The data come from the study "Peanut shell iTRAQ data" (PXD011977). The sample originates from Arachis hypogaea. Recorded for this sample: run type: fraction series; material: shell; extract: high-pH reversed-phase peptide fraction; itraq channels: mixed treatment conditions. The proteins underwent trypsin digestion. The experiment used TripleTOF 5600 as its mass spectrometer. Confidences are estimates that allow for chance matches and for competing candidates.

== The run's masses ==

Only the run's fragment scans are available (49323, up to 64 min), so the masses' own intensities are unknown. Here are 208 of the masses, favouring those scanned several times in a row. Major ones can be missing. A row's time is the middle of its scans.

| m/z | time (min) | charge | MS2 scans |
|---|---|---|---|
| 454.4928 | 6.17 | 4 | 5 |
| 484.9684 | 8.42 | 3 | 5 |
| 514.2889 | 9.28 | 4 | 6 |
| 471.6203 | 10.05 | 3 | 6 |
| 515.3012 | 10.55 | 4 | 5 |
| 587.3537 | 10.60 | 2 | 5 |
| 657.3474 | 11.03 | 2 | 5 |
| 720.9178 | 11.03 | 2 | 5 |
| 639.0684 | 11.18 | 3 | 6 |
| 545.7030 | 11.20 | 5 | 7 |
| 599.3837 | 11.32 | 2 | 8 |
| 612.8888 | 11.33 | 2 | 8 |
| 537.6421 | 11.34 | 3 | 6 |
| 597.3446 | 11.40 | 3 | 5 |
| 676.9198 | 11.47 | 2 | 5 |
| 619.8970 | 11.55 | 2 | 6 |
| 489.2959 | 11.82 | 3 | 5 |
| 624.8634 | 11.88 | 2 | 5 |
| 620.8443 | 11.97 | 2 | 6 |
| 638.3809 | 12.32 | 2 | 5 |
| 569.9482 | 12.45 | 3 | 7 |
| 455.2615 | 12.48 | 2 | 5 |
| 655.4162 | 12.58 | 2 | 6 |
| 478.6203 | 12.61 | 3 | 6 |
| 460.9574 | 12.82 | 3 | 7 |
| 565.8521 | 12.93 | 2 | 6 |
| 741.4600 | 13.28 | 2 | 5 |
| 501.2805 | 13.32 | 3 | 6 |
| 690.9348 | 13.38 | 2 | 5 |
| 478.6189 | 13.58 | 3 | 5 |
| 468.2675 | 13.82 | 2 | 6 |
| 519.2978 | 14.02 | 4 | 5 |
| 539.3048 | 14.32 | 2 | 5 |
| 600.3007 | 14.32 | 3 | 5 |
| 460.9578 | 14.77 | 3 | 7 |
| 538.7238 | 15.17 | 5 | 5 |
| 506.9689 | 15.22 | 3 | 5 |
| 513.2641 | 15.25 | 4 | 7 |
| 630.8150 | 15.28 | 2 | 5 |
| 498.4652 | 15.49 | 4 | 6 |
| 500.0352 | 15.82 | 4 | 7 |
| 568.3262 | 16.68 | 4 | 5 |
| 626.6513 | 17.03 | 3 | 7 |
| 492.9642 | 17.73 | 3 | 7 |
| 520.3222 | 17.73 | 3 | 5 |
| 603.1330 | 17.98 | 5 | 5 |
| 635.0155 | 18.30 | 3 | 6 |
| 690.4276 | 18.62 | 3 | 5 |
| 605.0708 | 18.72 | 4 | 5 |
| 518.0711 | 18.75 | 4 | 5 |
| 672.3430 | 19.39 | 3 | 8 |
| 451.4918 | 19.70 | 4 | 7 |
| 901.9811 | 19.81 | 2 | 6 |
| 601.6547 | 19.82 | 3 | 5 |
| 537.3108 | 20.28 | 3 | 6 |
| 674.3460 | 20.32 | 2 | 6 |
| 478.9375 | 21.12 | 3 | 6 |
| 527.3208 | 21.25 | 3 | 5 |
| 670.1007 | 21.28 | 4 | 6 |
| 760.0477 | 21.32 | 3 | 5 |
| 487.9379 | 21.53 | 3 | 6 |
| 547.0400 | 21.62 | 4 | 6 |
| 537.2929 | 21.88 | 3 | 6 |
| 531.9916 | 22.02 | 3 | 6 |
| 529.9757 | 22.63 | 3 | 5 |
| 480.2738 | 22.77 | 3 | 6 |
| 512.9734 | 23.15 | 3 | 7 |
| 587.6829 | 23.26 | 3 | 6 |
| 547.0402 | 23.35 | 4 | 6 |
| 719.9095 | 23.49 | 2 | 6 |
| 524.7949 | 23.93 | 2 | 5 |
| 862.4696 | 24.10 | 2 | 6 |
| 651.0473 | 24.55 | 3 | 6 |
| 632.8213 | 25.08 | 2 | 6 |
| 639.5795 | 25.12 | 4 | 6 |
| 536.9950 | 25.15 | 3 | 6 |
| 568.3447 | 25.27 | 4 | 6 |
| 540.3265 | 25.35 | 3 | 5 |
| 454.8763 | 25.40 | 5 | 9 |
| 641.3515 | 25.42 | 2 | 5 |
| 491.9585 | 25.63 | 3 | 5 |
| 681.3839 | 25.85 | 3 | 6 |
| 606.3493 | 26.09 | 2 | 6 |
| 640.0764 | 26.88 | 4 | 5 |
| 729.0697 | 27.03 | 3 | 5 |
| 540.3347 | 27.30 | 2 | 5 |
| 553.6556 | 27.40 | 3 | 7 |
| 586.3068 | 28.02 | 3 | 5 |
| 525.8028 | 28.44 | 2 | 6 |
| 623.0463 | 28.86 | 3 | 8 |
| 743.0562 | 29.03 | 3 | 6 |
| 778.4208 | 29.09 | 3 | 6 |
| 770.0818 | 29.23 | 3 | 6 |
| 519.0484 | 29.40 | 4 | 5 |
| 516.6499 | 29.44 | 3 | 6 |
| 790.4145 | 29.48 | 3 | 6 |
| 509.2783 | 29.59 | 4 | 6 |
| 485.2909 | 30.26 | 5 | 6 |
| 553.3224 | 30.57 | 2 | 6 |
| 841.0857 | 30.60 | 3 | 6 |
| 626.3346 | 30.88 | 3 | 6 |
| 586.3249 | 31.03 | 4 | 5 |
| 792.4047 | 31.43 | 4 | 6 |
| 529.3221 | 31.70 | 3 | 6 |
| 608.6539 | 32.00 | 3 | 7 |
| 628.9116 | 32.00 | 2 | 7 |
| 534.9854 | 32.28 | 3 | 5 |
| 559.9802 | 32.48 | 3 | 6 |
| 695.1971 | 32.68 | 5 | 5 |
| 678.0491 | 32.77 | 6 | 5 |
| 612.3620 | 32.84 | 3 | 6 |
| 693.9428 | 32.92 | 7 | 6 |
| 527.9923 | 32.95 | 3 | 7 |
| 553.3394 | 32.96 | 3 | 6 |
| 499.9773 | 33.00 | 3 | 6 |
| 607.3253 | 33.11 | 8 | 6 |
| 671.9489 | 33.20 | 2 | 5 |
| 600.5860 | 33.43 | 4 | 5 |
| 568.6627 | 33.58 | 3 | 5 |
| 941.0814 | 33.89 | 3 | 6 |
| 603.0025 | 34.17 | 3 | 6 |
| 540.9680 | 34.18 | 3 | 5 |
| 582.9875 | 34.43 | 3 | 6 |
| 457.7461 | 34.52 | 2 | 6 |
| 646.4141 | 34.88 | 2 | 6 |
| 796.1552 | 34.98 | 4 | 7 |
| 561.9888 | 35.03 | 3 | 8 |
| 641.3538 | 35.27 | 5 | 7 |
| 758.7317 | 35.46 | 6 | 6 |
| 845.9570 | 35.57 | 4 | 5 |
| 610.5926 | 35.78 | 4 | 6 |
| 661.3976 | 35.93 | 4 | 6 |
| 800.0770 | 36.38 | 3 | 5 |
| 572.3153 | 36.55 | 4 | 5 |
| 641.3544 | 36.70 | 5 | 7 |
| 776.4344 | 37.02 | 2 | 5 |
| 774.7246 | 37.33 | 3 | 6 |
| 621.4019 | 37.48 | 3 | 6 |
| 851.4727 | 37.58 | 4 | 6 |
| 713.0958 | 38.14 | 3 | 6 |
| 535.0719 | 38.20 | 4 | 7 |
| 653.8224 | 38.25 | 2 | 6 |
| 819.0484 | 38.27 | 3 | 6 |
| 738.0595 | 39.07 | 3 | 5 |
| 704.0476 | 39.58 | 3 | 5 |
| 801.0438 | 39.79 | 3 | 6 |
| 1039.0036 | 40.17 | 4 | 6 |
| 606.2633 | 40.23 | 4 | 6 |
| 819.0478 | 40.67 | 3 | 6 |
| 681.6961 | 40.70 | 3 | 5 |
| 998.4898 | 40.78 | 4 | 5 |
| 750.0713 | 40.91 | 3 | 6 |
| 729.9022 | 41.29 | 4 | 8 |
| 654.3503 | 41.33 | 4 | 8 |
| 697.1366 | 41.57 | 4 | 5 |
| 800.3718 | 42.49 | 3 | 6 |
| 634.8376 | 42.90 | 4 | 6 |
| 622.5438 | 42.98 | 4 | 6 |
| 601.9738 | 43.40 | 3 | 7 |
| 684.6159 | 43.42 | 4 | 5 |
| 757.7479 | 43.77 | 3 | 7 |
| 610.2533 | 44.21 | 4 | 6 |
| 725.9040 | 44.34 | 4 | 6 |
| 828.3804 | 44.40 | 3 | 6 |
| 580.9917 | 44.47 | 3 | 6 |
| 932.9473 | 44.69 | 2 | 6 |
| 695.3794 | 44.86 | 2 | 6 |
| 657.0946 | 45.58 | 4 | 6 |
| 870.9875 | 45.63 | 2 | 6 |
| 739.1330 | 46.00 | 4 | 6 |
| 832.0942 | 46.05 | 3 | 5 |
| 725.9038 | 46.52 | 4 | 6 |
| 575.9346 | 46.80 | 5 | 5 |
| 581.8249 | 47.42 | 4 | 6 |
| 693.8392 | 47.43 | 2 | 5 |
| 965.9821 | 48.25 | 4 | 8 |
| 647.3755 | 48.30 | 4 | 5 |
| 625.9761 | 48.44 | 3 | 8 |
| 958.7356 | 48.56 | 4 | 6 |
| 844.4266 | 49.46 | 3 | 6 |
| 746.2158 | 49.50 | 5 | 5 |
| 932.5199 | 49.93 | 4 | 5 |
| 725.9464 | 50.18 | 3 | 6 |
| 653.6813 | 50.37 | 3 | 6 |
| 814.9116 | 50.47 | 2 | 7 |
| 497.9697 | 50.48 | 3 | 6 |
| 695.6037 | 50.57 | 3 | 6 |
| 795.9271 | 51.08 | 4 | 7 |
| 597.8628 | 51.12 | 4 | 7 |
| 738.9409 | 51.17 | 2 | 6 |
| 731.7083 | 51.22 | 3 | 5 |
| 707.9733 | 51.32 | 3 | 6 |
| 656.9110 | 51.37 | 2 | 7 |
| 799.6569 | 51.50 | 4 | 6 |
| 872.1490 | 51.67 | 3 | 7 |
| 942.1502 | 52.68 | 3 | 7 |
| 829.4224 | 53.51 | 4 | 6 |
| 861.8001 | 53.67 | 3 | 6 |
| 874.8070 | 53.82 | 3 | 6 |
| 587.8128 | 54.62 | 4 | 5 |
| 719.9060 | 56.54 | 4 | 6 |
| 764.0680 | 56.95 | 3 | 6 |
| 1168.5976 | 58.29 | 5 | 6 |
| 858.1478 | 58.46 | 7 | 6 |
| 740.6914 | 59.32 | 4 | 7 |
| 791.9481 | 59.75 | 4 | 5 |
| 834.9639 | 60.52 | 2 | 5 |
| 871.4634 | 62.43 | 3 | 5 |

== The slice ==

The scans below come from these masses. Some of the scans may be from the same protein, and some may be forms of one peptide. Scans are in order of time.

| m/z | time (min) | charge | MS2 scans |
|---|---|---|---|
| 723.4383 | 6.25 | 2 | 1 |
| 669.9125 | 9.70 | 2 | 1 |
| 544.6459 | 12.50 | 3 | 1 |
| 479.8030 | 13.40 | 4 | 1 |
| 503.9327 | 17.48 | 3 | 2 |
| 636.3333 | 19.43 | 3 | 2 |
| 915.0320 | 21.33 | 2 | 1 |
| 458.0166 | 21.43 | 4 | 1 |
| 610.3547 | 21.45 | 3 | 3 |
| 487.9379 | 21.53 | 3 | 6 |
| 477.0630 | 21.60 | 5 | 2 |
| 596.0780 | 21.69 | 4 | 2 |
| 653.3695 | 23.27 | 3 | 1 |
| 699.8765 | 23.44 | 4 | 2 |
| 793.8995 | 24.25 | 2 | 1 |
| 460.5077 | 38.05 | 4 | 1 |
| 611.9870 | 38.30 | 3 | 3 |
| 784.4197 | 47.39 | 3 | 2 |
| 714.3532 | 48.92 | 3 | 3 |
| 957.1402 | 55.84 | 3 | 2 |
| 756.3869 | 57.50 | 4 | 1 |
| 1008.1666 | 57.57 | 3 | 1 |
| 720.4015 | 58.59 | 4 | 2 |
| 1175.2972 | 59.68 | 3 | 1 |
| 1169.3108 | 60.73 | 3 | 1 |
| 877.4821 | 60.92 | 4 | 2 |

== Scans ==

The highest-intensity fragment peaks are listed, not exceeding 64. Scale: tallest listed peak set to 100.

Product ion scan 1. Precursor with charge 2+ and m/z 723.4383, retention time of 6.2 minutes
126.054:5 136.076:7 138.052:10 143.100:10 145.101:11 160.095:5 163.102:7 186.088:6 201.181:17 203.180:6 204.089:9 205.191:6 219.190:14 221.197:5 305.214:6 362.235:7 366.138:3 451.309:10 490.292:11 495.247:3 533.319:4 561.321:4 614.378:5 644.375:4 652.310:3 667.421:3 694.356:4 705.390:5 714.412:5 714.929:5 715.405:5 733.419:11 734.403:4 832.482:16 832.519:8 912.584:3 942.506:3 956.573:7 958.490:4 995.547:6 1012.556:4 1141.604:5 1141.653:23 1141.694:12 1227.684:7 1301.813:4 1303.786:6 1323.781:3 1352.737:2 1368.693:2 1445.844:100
Fragment matches:
832.482  b6
490.292  b2
733.419  b5
136.076  imm(Y)
362.235  b1
956.573  y6
995.547  b7
305.214  cleaved tag
614.378  y2
714.929  prec-NH3++
715.405  b5-H2O
644.375  b4-H2O
561.321  b3
Proposed peptide: [iTRAQ8plex]-GQATAVYK[iTRAQ8plex] 0.99
Protein: Inosine-5'-monophosphate dehydrogenase (Ahy_A02g006598, A0A445EAD2)

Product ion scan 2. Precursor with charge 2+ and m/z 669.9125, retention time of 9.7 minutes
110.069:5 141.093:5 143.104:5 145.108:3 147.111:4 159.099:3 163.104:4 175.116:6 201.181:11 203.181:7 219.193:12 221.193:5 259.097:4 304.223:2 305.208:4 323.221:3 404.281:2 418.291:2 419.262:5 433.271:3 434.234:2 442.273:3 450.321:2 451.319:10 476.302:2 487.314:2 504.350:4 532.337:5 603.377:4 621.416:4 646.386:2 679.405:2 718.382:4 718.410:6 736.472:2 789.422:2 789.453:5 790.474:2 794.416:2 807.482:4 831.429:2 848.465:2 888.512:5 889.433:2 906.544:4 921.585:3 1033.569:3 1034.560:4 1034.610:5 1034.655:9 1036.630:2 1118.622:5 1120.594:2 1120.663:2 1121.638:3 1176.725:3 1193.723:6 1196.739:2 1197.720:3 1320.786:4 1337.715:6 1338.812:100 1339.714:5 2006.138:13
Fragment matches:
451.319  y1
718.410  b4
532.337  b2
419.262  b1
888.512  b6
789.453  b5
603.377  b3
504.350  a2
807.482  y5
621.416  y3
790.474  y5-NH3
Proposed peptide: [iTRAQ8plex]-NLADAVK[iTRAQ8plex] 0.55
Protein: Aminopeptidase (Ahy_A07g033251, A0A445C8Y0), if the peptide is right

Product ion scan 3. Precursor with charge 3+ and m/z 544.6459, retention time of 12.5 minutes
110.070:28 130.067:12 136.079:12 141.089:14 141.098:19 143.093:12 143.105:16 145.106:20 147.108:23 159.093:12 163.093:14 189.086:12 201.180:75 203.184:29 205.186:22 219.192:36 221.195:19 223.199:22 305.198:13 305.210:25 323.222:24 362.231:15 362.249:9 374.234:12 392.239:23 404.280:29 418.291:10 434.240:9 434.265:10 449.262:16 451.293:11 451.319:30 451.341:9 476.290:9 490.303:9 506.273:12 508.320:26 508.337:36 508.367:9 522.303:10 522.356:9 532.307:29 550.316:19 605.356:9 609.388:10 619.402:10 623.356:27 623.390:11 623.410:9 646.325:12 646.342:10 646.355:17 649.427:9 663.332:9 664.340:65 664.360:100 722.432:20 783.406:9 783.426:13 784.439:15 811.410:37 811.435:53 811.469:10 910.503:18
Fragment matches:
664.360  b4
811.435  b5
508.337  y2
451.319  y1
532.307  b3-H2O
623.356  y3
305.210  cleaved tag
392.239  b1
722.432  y4
550.316  b3
910.503  b6
449.262  b2
783.426  a5
646.342  b4-H2O
605.356  y3-H2O
Proposed peptide: [iTRAQ8plex]-SGTNFVVN[Deamidated]GK[iTRAQ8plex] 0.90
Protein: mannan endo-1,4-beta-mannosidase (Ahy_A06g027237, A0A445CN38)

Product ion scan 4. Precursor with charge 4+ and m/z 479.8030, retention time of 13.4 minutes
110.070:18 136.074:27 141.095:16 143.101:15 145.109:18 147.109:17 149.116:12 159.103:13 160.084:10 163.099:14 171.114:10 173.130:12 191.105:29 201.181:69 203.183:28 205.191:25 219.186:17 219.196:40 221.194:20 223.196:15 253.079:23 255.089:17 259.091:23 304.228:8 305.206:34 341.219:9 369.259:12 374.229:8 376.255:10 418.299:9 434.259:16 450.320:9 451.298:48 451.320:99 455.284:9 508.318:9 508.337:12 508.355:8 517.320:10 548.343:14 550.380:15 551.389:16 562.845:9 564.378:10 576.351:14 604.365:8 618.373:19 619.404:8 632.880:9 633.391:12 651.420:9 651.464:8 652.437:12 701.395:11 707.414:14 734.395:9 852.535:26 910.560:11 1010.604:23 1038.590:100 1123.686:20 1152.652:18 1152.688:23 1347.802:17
Fragment matches:
451.320  y1
451.298  b5++
1152.688  b7
618.373  b8-H2O++
110.070  imm(H)
418.299  b1
508.318  b6++
Proposed peptide: [iTRAQ8plex]-LDLRVNHTLVK[iTRAQ8plex] 0.99
Protein: Chromatin structure-remodeling complex protein BSH (Ahy_A01g000569, A0A445EKR1)

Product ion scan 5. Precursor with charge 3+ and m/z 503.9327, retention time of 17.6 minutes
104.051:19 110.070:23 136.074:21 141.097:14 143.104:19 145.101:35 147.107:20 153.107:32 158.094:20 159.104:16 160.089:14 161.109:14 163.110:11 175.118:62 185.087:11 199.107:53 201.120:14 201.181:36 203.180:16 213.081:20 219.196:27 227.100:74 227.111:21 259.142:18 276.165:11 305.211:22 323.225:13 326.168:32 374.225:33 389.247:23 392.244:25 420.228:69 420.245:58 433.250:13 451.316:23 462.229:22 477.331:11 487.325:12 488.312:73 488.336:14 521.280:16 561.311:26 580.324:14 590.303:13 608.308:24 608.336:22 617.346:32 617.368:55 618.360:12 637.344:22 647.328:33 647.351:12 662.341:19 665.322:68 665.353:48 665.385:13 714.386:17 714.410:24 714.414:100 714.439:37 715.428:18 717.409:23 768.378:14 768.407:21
Fragment matches:
714.414  y6
488.312  y4
175.118  y1
420.245  b1
617.368  y5
665.353  b4
647.328  b4-H2O
326.168  int. PEV
392.244  a1
608.308  b3
389.247  y3
305.211  cleaved tag
637.344  a4
158.094  y1-NH3
104.051  imm(M)
259.142  y2-NH3
521.280  b2
580.324  a3
590.303  b3-H2O
276.165  y2
Proposed peptide: [iTRAQ8plex]-DTSGMPEVLTR 0.99
Protein: Plastid lipid-associated protein/fibrillin conserved domain-containing protein (Ahy_A09g045640, A0A445BMV2)

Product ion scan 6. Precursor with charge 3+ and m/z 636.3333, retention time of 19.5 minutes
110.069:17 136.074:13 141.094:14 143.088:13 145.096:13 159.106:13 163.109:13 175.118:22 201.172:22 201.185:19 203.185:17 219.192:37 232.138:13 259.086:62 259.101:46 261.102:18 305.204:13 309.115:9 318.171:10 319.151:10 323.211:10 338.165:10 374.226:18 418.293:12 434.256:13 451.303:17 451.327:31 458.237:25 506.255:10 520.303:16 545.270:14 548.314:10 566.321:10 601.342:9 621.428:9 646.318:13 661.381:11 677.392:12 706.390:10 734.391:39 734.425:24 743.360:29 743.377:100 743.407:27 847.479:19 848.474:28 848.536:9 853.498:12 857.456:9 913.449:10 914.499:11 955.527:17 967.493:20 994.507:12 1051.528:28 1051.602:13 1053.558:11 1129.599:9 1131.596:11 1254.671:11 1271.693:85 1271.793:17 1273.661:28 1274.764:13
Fragment matches:
743.377  y7
734.391  b4
1051.528  b7
458.237  y4
175.118  y1
847.479  b5
520.303  b2
545.270  y5
646.318  y6
232.138  y2
994.507  b6
1254.671  y12-H2O
Proposed peptide: [iTRAQ8plex]-SQDVIM[Oxidation]GLPTSPEGR 0.99
Protein: Aminopeptidase (Ahy_A07g033251, A0A445C8Y0)

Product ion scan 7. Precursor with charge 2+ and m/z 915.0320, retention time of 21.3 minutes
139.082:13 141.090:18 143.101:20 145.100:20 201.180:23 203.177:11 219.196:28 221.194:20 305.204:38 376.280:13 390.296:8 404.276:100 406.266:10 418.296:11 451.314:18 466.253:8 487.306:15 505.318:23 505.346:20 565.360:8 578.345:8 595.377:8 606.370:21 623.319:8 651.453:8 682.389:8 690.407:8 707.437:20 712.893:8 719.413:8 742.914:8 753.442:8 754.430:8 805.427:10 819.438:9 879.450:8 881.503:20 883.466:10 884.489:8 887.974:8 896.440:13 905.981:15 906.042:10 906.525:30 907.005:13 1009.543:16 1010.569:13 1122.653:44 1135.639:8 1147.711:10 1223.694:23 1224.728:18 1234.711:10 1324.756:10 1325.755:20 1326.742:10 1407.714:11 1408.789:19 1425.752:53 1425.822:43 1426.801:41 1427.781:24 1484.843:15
Fragment matches:
404.276  b1
1122.653  y10
906.525  prec-NH3++
1223.694  y11
606.370  b3
881.503  y8
707.437  b4
1408.789  y13-NH3
1009.543  y9
1484.843  b11
376.280  a1
1324.756  y12
906.042  prec-H2O++
1234.711  b9
578.345  y5-NH3
595.377  y5
742.914  b11++
753.442  y7
682.389  y6
Proposed peptide: [iTRAQ8plex]-VTTTLQQASIHGLR 0.99
Protein: mannan endo-1,4-beta-mannosidase (Ahy_A06g027237, A0A445CN38)

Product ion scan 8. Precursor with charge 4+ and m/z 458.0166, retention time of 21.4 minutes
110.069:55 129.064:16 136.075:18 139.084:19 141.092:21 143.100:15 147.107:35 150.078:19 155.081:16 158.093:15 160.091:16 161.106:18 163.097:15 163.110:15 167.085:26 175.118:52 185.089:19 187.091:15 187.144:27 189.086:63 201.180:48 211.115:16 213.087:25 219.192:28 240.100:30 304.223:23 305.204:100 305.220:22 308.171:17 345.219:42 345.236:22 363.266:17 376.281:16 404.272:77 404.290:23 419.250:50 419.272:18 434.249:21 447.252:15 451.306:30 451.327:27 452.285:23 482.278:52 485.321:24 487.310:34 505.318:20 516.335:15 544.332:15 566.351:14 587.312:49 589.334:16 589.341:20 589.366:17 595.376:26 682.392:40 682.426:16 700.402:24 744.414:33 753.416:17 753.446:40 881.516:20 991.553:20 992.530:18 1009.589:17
The same neutral mass as scan 7, in a different charge state and at about the same time. Recurring here: that scan's b1, y5, y6 and y7.
Fragment matches:
404.272  b1
110.069  imm(H)
482.278  y4
175.118  y1
345.219  y3
682.392  y6
753.446  y7
487.310  b2-H2O
595.376  y5
505.318  b2
991.553  y9-H2O
992.530  y9-NH3
308.171  int. IHG
376.281  a1
158.093  y1-NH3
Proposed peptide: [iTRAQ8plex]-VTTTLQQASIHGLR 0.90
Protein: mannan endo-1,4-beta-mannosidase (Ahy_A06g027237, A0A445CN38)

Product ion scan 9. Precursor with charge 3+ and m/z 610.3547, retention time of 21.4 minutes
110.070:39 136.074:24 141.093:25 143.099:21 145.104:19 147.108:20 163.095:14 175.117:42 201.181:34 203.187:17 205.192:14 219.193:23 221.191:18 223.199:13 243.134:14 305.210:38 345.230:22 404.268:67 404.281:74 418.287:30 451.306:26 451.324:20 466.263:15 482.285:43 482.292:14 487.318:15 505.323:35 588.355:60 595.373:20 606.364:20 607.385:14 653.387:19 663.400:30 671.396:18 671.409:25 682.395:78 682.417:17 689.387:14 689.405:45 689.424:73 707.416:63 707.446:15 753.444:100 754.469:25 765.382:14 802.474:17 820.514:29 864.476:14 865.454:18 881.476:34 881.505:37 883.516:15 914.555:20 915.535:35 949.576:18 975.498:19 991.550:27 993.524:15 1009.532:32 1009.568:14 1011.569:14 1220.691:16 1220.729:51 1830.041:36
Same neutral mass as scan 8, in a different charge state and at about the same time. The peaks in common include that scan's b1, b2, y1, y4, y5, y6 and y7.
Fragment matches:
753.444  y7
682.395  y6
404.281  b1
707.416  b4
588.355  b3-H2O
689.405  b4-H2O
482.285  y4
175.117  y1
110.070  imm(H)
881.505  y8
505.323  b2
820.514  b5
991.550  y9-H2O
345.230  y3
595.373  y5
487.318  b2-H2O
1009.568  y9
864.476  y8-NH3
Proposed peptide: [iTRAQ8plex]-VTTTLQQASIHGLR 0.99
Protein: mannan endo-1,4-beta-mannosidase (Ahy_A06g027237, A0A445CN38)

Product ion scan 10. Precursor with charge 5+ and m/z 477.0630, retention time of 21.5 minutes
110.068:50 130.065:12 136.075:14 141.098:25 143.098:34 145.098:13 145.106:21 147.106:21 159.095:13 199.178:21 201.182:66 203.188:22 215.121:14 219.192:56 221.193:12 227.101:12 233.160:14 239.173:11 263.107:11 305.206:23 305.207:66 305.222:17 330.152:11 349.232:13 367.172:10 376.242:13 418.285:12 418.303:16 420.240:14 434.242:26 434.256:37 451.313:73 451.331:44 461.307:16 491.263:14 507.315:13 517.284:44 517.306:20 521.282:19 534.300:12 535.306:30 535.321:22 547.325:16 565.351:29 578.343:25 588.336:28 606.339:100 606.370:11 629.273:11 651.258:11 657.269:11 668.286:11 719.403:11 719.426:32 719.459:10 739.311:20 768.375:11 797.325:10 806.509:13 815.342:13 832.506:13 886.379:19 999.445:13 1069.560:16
Fragment matches:
606.339  b3
451.313  y1
517.284  b2-H2O
434.256  b1
719.426  b4
535.306  b2
565.351  y2
588.336  b3-H2O
578.343  a3
832.506  b5
507.315  a2
806.509  y5
367.172  int. HSAA
Proposed peptide: [iTRAQ8plex]-ETALLFDEQHSAAVNK[iTRAQ8plex] 0.99
Protein: Aminopeptidase (Ahy_A07g033251, A0A445C8Y0)

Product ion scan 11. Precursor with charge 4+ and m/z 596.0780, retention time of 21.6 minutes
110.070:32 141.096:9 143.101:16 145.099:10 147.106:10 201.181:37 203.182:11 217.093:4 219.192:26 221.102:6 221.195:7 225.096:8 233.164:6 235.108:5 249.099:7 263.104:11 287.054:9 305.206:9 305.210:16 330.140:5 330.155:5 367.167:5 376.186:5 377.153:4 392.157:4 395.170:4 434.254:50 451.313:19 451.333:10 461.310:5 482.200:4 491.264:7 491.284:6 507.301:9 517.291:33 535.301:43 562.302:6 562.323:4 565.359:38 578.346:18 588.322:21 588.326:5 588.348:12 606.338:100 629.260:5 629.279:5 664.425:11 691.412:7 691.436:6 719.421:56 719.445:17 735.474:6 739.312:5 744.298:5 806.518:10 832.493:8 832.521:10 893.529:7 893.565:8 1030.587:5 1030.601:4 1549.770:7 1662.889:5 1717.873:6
The same neutral mass as scan 10, at another charge and at about the same time. The peaks in common include scan 10's b1, b2, b3, b4, b5, y1, y2 and y5.
Fragment matches:
606.338  b3
719.421  b4
434.254  b1
535.301  b2
565.359  y2
517.291  b2-H2O
110.070  imm(H)
451.313  y1
578.346  a3
305.210  cleaved tag
263.104  int. FD
664.425  y3
832.521  b5
806.518  y5
507.301  a2
225.096  int. HS
893.529  y6
1549.770  y11
1717.873  b13
735.474  y4
376.186  int. LFD
1662.889  y12
235.108  int. FD-CO
588.326  b3-H2O
482.200  int. EQHS
1030.601  y7
Proposed peptide: [iTRAQ8plex]-ETALLFDEQHSAAVNK[iTRAQ8plex] 0.99
Protein: Aminopeptidase (Ahy_A07g033251, A0A445C8Y0)

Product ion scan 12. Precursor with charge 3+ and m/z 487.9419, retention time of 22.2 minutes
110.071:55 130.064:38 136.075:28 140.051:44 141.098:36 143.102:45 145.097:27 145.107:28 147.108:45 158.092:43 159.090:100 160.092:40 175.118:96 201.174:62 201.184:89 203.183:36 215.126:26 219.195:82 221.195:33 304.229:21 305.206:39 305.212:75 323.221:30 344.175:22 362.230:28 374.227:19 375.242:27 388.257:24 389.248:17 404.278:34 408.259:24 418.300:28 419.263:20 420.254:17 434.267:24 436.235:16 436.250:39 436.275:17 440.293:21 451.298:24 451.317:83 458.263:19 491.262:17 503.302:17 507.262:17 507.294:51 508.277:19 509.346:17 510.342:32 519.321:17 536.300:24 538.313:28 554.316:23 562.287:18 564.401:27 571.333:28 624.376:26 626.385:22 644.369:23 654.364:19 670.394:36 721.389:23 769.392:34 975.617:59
Fragment matches:
451.317  y1
305.212  cleaved tag
507.294  b2
436.250  b1
769.392  b4
564.401  y2
408.259  a1
654.364  b3
Proposed peptide: [iTRAQ8plex]-MAFDEIK[iTRAQ8plex] 0.85
Protein: PCI domain-containing protein (Ahy_A04g018412, A0A445DDL3)

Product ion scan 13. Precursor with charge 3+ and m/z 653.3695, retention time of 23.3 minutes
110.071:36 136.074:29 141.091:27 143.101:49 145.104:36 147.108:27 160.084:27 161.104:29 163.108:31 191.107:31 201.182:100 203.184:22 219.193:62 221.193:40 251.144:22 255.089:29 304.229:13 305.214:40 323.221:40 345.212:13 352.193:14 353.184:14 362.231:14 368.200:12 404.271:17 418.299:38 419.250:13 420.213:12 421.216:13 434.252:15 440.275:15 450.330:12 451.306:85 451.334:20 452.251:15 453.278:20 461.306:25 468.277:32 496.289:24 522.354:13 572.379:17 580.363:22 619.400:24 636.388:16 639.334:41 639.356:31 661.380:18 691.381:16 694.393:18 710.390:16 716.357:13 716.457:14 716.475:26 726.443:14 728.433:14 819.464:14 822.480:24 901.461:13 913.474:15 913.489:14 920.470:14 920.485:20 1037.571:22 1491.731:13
Fragment matches:
639.334  b3
305.214  cleaved tag
468.277  b1
136.074  imm(Y)
822.480  y4
580.363  y2
1037.571  b7
920.485  b6-H2O
691.381  y3-H2O
440.275  a1
Proposed peptide: [iTRAQ8plex]-YGNPTTVVLEEK[iTRAQ8plex] 0.90
Protein: plant cystathionine gamma-synthase (Ahy_A10g047649, A0A445B325)

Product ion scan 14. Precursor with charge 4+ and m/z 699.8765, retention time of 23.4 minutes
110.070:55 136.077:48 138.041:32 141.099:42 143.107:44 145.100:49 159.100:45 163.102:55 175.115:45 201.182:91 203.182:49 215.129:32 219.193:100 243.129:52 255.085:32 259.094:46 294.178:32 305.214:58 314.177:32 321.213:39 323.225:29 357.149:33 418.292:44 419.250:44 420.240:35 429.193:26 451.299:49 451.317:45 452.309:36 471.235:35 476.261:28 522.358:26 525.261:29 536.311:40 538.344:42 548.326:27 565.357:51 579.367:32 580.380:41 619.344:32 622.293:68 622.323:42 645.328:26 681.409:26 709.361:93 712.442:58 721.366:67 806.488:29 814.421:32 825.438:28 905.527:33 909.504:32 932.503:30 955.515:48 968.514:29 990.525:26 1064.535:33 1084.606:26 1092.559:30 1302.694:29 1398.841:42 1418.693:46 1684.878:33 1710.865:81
Fragment matches:
709.361  b10++
1710.865  b13-H2O
622.293  b3
721.366  b4
305.214  cleaved tag
712.442  y3
110.070  imm(H)
565.357  y2
451.317  y1
536.311  int. PLDPL
420.240  b1
1064.535  a7
814.421  b12++
1092.559  b7
1302.694  b9
476.261  y5-H2O++
548.326  y2-NH3
Proposed peptide: [iTRAQ8plex]-DSDVPHHPLDPLTVQEFNK[iTRAQ8plex] 0.99
Protein: Amine oxidase (Ahy_A08g040399, A0A445BZ60)

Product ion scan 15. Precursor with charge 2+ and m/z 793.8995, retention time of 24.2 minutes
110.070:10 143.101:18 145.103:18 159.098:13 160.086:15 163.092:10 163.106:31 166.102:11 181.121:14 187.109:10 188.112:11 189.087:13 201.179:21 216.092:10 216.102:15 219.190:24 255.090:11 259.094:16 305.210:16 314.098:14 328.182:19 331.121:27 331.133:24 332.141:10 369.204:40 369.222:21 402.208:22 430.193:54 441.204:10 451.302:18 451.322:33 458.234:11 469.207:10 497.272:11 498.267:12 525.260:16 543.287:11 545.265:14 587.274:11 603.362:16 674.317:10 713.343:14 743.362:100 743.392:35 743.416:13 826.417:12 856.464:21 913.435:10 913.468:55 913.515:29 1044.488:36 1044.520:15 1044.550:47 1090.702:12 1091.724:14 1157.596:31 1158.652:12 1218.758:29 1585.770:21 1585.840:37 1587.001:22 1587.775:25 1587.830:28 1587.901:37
Compared with scan 6, the neutral mass is about 320.19 Da lighter. Shared peaks include that scan's y4, y5 and y7. Moved by the same mass: scan 6's b6 to 674.317.
Fragment matches:
743.362  y7
913.468  y9
430.193  b4
1157.596  y11
331.121  b3
856.464  y8
525.260  b5-H2O
216.102  b2
1044.520  y10
545.265  y5
314.098  b3-NH3
826.417  b8-H2O
458.234  y4
543.287  b5
441.204  y4-NH3
674.317  b6
Proposed peptide: SQDVIMGLPTSPEGR 0.99
Protein: Aminopeptidase (Ahy_A07g033251, A0A445C8Y0)

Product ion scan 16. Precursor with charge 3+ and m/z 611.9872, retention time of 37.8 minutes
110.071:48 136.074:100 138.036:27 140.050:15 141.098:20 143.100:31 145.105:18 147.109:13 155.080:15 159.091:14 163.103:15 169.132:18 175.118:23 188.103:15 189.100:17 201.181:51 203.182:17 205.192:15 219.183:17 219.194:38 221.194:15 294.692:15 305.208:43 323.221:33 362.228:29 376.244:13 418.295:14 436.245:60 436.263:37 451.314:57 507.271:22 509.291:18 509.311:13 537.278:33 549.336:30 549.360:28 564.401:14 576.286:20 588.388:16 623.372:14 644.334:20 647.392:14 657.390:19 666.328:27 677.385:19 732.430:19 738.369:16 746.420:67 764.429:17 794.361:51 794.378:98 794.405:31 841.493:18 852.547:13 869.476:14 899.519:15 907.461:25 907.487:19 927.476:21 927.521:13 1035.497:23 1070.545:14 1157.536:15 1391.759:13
Fragment matches:
136.074  imm(Y)
794.378  y7
746.420  b4-H2O
436.245  b1
537.278  y4
549.336  b2
666.328  y5
907.461  y8
175.118  y1
927.476  b5
677.385  b3
764.429  b4
1157.536  y10
1070.545  y9
Proposed peptide: [iTRAQ8plex]-MLQSYLGAESFQR 0.99
Protein: Aminopeptidase (Ahy_A07g033251, A0A445C8Y0)

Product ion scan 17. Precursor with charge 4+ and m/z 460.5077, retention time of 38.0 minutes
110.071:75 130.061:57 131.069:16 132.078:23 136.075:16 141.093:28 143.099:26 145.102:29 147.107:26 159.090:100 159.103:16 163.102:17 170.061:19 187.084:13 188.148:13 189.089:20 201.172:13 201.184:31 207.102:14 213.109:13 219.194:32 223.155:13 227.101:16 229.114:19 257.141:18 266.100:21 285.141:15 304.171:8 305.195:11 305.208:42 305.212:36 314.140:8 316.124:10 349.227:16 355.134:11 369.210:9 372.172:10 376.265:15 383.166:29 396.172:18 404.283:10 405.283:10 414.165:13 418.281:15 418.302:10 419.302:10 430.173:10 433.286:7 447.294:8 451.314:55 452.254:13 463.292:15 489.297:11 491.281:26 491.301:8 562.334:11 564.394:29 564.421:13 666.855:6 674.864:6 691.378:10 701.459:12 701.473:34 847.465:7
Fragment matches:
159.090  imm(W)
110.071  imm(H)
451.314  y1
305.212  cleaved tag
564.394  y2
463.292  a1
701.459  y3
489.297  y5++
562.334  b2
430.173  int. NWE
491.301  b1
674.864  y8++
Proposed peptide: [iTRAQ8plex]-WANWEFHLK[iTRAQ8plex] 0.99
Protein: Amine oxidase (Ahy_A08g040399, A0A445BZ60)

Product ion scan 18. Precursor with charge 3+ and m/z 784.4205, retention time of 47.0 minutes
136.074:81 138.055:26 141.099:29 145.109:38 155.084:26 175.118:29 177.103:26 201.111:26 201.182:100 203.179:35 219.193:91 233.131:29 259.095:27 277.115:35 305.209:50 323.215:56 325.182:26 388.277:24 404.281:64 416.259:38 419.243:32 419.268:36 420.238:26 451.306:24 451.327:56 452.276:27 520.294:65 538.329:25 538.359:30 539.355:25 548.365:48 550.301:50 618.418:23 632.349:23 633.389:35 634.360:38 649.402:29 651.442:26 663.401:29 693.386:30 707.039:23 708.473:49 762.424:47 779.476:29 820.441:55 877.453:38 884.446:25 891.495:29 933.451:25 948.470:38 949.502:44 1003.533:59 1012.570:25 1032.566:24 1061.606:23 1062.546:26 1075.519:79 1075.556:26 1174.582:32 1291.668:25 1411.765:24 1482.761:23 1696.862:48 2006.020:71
Fragment matches: nothing assigned
Proposed peptide: no peptide assigned

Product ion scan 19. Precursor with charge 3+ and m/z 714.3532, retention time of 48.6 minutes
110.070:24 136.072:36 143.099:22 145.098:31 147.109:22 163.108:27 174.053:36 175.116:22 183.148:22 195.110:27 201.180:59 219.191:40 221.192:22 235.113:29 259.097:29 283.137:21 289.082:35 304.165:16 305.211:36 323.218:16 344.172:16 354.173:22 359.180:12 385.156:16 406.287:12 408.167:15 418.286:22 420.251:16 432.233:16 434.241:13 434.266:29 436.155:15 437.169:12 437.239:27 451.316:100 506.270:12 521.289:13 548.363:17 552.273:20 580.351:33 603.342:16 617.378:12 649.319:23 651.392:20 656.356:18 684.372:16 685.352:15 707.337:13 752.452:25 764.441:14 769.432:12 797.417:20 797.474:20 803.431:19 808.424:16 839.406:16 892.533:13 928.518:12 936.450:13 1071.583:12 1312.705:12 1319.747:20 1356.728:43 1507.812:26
Fragment matches:
451.316  y1
305.211  cleaved tag
289.082  b2
580.351  y2
1507.812  y11
752.452  y4
651.392  y3
408.167  a3
436.155  b3
1071.583  y7
Proposed peptide: [Acetyl]-MDFTPPPIEDGFTAEK[iTRAQ8plex] 0.99
Protein: Inosine-5'-monophosphate dehydrogenase (Ahy_A02g006598, A0A445EAD2)

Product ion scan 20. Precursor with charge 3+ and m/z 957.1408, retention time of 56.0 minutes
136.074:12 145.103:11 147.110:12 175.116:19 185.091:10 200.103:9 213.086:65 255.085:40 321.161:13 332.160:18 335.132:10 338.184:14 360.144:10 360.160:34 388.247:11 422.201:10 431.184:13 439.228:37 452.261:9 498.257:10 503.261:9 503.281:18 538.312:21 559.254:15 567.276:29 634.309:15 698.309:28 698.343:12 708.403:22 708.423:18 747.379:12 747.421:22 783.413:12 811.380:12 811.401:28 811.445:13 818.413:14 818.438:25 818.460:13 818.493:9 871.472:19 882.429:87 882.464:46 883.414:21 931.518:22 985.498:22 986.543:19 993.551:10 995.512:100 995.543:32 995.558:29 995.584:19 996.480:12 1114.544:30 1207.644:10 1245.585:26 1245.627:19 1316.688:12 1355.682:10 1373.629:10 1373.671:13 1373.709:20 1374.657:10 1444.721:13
Fragment matches:
995.512  b6
882.429  b5
439.228  y3
360.160  int. DMI
1114.544  y9
567.276  b2
811.401  b4
698.309  b3
1245.585  y10
818.438  b5-CH4SO
931.518  b6-CH4SO
985.498  y8
708.403  y6
175.116  y1
871.472  y7
338.184  y2
321.161  y2-NH3
1373.671  y12
136.074  imm(Y)
422.201  y3-NH3
335.132  int. NYG
200.103  int. AAG
Proposed peptide: [iTRAQ8plex]-M[Oxidation]DMIAIPDFAAGAMENYGLVTYR 0.90; alternatively [iTRAQ8plex]-MDM[Oxidation]IAIPDFAAGAMENYGLVTYR 0.05
Localization is not certain.
Protein: Aminopeptidase (Ahy_A07g033251, A0A445C8Y0)

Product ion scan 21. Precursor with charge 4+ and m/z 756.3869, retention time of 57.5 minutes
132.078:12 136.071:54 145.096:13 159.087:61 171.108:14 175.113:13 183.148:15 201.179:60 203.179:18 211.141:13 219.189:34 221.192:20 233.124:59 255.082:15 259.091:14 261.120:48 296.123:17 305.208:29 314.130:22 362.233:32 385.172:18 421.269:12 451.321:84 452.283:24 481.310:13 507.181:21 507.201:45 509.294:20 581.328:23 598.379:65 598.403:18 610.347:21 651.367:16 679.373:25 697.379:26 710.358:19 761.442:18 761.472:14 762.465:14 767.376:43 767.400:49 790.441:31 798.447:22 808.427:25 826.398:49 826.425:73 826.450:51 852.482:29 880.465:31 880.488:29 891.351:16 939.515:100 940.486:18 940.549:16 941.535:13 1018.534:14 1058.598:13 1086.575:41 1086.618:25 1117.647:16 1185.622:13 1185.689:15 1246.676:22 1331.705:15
Fragment matches:
939.515  b6
451.321  y1
826.425  b5
598.379  y2
1086.575  b7
362.233  b1
697.379  b4
679.373  b4-H2O
808.427  b5-H2O
610.347  b3
509.294  b2
385.172  int. PTDA
761.442  y3
1331.705  y8
1185.622  b8
481.310  a2
Proposed peptide: [iTRAQ8plex]-GFTSELFVPYMDPTDAWYFK[iTRAQ8plex] 0.99
Protein: Amine oxidase (Ahy_A08g040399, A0A445BZ60)

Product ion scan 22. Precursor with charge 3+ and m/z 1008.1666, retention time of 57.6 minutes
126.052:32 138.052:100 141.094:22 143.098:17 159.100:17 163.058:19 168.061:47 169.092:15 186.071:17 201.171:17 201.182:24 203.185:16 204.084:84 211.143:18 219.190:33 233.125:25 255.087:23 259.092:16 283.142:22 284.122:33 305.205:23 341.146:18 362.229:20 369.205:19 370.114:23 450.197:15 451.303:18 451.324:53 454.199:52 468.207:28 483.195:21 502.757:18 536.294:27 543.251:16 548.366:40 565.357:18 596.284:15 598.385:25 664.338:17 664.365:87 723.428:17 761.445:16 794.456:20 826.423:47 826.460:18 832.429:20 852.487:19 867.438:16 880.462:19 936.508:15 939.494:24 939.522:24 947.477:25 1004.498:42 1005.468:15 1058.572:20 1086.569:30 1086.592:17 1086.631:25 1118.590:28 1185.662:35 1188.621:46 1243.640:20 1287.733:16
The same neutral mass as scan 21, in a different charge state and at about the same time. Recurring here: that scan's b1, b5, b6, b7, y1, y2 and y3.
Fragment matches:
451.324  y1
826.423  b5
1185.662  b8
1086.569  b7
598.385  y2
939.522  b6
362.229  b1
761.445  y3
Proposed peptide: [iTRAQ8plex]-GFTSELFVPYMDPTDAWYFK[iTRAQ8plex] 0.90
Protein: Amine oxidase (Ahy_A08g040399, A0A445BZ60)

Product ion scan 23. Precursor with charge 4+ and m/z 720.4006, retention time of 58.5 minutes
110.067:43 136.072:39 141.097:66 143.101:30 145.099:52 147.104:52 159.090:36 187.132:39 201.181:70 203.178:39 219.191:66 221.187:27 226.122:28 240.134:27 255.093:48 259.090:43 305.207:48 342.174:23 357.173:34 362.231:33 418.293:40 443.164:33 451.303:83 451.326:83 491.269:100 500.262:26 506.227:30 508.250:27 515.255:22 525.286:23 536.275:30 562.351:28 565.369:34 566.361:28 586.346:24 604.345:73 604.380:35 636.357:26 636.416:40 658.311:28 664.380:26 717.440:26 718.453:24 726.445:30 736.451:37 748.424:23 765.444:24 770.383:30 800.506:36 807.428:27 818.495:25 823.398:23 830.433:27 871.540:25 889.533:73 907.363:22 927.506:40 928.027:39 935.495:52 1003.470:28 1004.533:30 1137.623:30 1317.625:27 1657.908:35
Fragment matches:
491.269  b2
451.326  y1
889.533  b6
927.506  b15-H2O++
1657.908  b13
565.369  y2
362.231  b1
830.433  y12-H2O++
717.440  b4
818.495  b5
586.346  b3-H2O
765.444  y4
748.424  y4-NH3
Proposed peptide: [iTRAQ8plex]-GEILTALAQFGHDLTLEEANK[iTRAQ8plex] 0.90
Protein: Aminopeptidase (Ahy_A07g033251, A0A445C8Y0)

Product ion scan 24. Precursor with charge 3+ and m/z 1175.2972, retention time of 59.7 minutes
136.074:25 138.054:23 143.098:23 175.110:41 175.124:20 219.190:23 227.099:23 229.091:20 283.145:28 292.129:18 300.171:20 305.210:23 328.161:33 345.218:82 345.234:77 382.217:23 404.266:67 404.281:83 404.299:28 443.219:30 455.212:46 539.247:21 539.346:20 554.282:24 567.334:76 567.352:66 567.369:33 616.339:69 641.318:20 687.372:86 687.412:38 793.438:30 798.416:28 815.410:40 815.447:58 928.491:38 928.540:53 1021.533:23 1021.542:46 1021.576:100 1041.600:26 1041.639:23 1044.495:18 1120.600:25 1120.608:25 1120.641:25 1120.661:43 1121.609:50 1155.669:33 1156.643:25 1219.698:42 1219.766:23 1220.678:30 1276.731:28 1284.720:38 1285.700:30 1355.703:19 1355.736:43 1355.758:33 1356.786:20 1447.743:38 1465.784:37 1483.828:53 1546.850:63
Fragment matches:
687.372  y7
404.281  b1
345.218  y3
616.339  y6
567.352  b2
1546.850  b12
815.447  y8
1021.542  b6
455.212  int. PELD
1355.736  y13
1219.698  b8
815.410  y15-NH3++
1465.784  y14-H2O
328.161  int. VGGN
1155.669  y11
793.438  b4
443.219  y4-NH3
798.416  y8-NH3
1276.731  b9
1041.600  y10
136.074  imm(Y)
1120.608  b7
554.282  int. PELDV
305.210  cleaved tag
229.091  int. GGN
539.346  a2
Proposed peptide: [iTRAQ8plex]-VYPELDVVGGNVVTMYQAENLIQAGVDGLR 0.99
Protein: Inosine-5'-monophosphate dehydrogenase (Ahy_A02g006598, A0A445EAD2)

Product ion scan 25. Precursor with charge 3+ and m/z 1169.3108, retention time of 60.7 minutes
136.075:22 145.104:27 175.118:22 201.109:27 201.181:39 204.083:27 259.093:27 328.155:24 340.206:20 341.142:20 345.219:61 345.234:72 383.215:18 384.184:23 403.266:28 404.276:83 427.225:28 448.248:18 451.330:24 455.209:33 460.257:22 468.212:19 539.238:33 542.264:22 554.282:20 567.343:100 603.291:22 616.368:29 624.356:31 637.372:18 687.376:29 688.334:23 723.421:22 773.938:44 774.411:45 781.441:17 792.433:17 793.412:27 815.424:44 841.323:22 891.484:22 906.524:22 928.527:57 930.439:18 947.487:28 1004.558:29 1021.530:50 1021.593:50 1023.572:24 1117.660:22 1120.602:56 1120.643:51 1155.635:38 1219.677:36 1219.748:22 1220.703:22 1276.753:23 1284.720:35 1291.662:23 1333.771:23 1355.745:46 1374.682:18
Fragment matches:
567.343  b2
404.276  b1
345.219  y3
928.527  y9
1120.602  b7
1021.530  y19-NH3++
1355.745  y13
815.424  y8
1155.635  y11
1219.677  b8
455.209  int. PELD
687.376  y7
1291.662  y25-H2O++
906.524  b5
136.075  imm(Y)
175.118  y1
460.257  y4
554.282  int. PELDV
Proposed peptide: [iTRAQ8plex]-VYPELDVVGGNVVTIYQAENLIQAGVDGLR 0.90
Protein: a variant or close relative of Inosine-5'-monophosphate dehydrogenase (Ahy_A02g006598, A0A445EAD2)

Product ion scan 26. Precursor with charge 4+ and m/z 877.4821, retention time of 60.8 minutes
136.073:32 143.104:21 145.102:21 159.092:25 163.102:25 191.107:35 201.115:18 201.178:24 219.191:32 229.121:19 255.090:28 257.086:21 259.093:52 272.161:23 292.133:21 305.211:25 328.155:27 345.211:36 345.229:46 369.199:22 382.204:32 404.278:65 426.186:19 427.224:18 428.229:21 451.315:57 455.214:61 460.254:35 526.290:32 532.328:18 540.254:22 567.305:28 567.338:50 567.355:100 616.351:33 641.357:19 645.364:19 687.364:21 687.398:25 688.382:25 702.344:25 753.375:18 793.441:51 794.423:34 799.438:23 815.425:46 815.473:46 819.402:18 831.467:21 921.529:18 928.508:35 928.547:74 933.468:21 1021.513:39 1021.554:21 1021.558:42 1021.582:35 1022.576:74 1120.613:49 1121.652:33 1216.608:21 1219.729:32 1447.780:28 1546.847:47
Fragment matches:
404.278  b1
455.214  int. PELD
793.441  b4
567.338  b2
1120.613  b7
1546.847  b12
345.229  y3
815.425  y8
460.254  y4
928.508  y9
616.351  y6
136.073  imm(Y)
1447.780  b11
305.211  cleaved tag
1021.554  b6
Proposed peptide: [iTRAQ8plex]-VYPELDVVGGNVVTIYQAENLIQAGVDGLR selected as M+1 0.80; alternatively [iTRAQ8plex]-VYPELDVVGGNVVTIYQAEN[Deamidated]LIQAGVDGLR 0.05
A deamidated peptide is hard to tell from a heavier isotope of the unmodified one.
Protein: a variant or close relative of Inosine-5'-monophosphate dehydrogenase (Ahy_A02g006598, A0A445EAD2)

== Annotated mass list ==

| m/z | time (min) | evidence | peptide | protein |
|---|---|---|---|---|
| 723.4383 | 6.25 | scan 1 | [iTRAQ8plex]-GQATAVYK[iTRAQ8plex] | Inosine-5'-monophosphate dehydrogenase (A0A445EAD2) |
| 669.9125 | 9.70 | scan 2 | [iTRAQ8plex]-NLADAVK[iTRAQ8plex] (uncertain) | Aminopeptidase (A0A445C8Y0), if the peptide is right |
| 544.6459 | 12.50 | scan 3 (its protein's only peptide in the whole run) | [iTRAQ8plex]-SGTNFVVN[Deamidated]GK[iTRAQ8plex] | mannan endo-1,4-beta-mannosidase (A0A445CN38) (rests on one peptide) |
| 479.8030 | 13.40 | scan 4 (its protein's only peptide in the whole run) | [iTRAQ8plex]-LDLRVNHTLVK[iTRAQ8plex] | Chromatin structure-remodeling complex protein BSH (A0A445EKR1) (rests on one peptide) |
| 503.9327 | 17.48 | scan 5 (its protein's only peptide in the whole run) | [iTRAQ8plex]-DTSGMPEVLTR | Plastid lipid-associated protein/fibrillin conserved domain-containing protein (A0A445BMV2) (rests on one peptide) |
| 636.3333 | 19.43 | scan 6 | [iTRAQ8plex]-SQDVIM[Oxidation]GLPTSPEGR | Aminopeptidase (A0A445C8Y0) |
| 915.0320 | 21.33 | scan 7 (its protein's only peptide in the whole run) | [iTRAQ8plex]-VTTTLQQASIHGLR | mannan endo-1,4-beta-mannosidase (A0A445CN38) (rests on one peptide) |
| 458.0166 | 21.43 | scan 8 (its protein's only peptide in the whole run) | [iTRAQ8plex]-VTTTLQQASIHGLR | mannan endo-1,4-beta-mannosidase (A0A445CN38) (rests on one peptide) |
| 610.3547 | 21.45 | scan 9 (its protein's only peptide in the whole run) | [iTRAQ8plex]-VTTTLQQASIHGLR | mannan endo-1,4-beta-mannosidase (A0A445CN38) (rests on one peptide) |
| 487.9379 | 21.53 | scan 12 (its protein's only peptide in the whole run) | [iTRAQ8plex]-MAFDEIK[iTRAQ8plex] | PCI domain-containing protein (A0A445DDL3) (rests on one peptide) |
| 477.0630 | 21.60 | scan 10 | [iTRAQ8plex]-ETALLFDEQHSAAVNK[iTRAQ8plex] | Aminopeptidase (A0A445C8Y0) |
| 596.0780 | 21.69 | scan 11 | [iTRAQ8plex]-ETALLFDEQHSAAVNK[iTRAQ8plex] | Aminopeptidase (A0A445C8Y0) |
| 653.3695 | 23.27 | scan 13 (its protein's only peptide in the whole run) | [iTRAQ8plex]-YGNPTTVVLEEK[iTRAQ8plex] | plant cystathionine gamma-synthase (A0A445B325) (rests on one peptide) |
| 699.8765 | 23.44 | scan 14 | [iTRAQ8plex]-DSDVPHHPLDPLTVQEFNK[iTRAQ8plex] | Amine oxidase (A0A445BZ60) |
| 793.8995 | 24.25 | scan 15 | SQDVIMGLPTSPEGR | Aminopeptidase (A0A445C8Y0) |
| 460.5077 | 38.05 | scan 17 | [iTRAQ8plex]-WANWEFHLK[iTRAQ8plex] | Amine oxidase (A0A445BZ60) |
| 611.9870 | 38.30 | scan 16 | [iTRAQ8plex]-MLQSYLGAESFQR | Aminopeptidase (A0A445C8Y0) |
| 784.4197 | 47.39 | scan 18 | no label | - |
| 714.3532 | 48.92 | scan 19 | [Acetyl]-MDFTPPPIEDGFTAEK[iTRAQ8plex] | Inosine-5'-monophosphate dehydrogenase (A0A445EAD2) |
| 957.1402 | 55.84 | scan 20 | [iTRAQ8plex]-M[Oxidation]DMIAIPDFAAGAMENYGLVTYR (site uncertain) | Aminopeptidase (A0A445C8Y0) |
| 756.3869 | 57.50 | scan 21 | [iTRAQ8plex]-GFTSELFVPYMDPTDAWYFK[iTRAQ8plex] | Amine oxidase (A0A445BZ60) |
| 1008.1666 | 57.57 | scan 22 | [iTRAQ8plex]-GFTSELFVPYMDPTDAWYFK[iTRAQ8plex] | Amine oxidase (A0A445BZ60) |
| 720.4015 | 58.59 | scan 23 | [iTRAQ8plex]-GEILTALAQFGHDLTLEEANK[iTRAQ8plex] | Aminopeptidase (A0A445C8Y0) |
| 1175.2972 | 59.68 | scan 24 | [iTRAQ8plex]-VYPELDVVGGNVVTMYQAENLIQAGVDGLR | Inosine-5'-monophosphate dehydrogenase (A0A445EAD2) |
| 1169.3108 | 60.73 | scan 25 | [iTRAQ8plex]-VYPELDVVGGNVVTIYQAENLIQAGVDGLR | a variant or close relative of Inosine-5'-monophosphate dehydrogenase (A0A445EAD2) |
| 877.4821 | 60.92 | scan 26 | [iTRAQ8plex]-VYPELDVVGGNVVTIYQAENLIQAGVDGLR selected as M+1 (uncertain) | a variant or close relative of Inosine-5'-monophosphate dehydrogenase (A0A445EAD2) |

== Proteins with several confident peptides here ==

- Scans 1, 19, 24, 25 and 26: 4 peptides of Inosine-5'-monophosphate dehydrogenase (Ahy_A02g006598, A0A445EAD2) or of its close relatives.
- Scans 3, 7, 8 and 9: 2 peptides of mannan endo-1,4-beta-mannosidase (Ahy_A06g027237, A0A445CN38). These scans cover residues 50-59 and 84-97 of its 422 residues.
- Scans 6, 10, 11, 15, 16, 20 and 23: 5 peptides of Aminopeptidase (Ahy_A07g033251, A0A445C8Y0). These scans cover residues 285-323, 426-438, 688-708 and 792-806 of its 902 residues. Scan 2 may belong here too.
- Scans 14, 17, 21 and 22: 3 peptides of Amine oxidase (Ahy_A08g040399, A0A445BZ60). These scans cover residues 77-95, 320-328 and 357-376 of its 737 residues.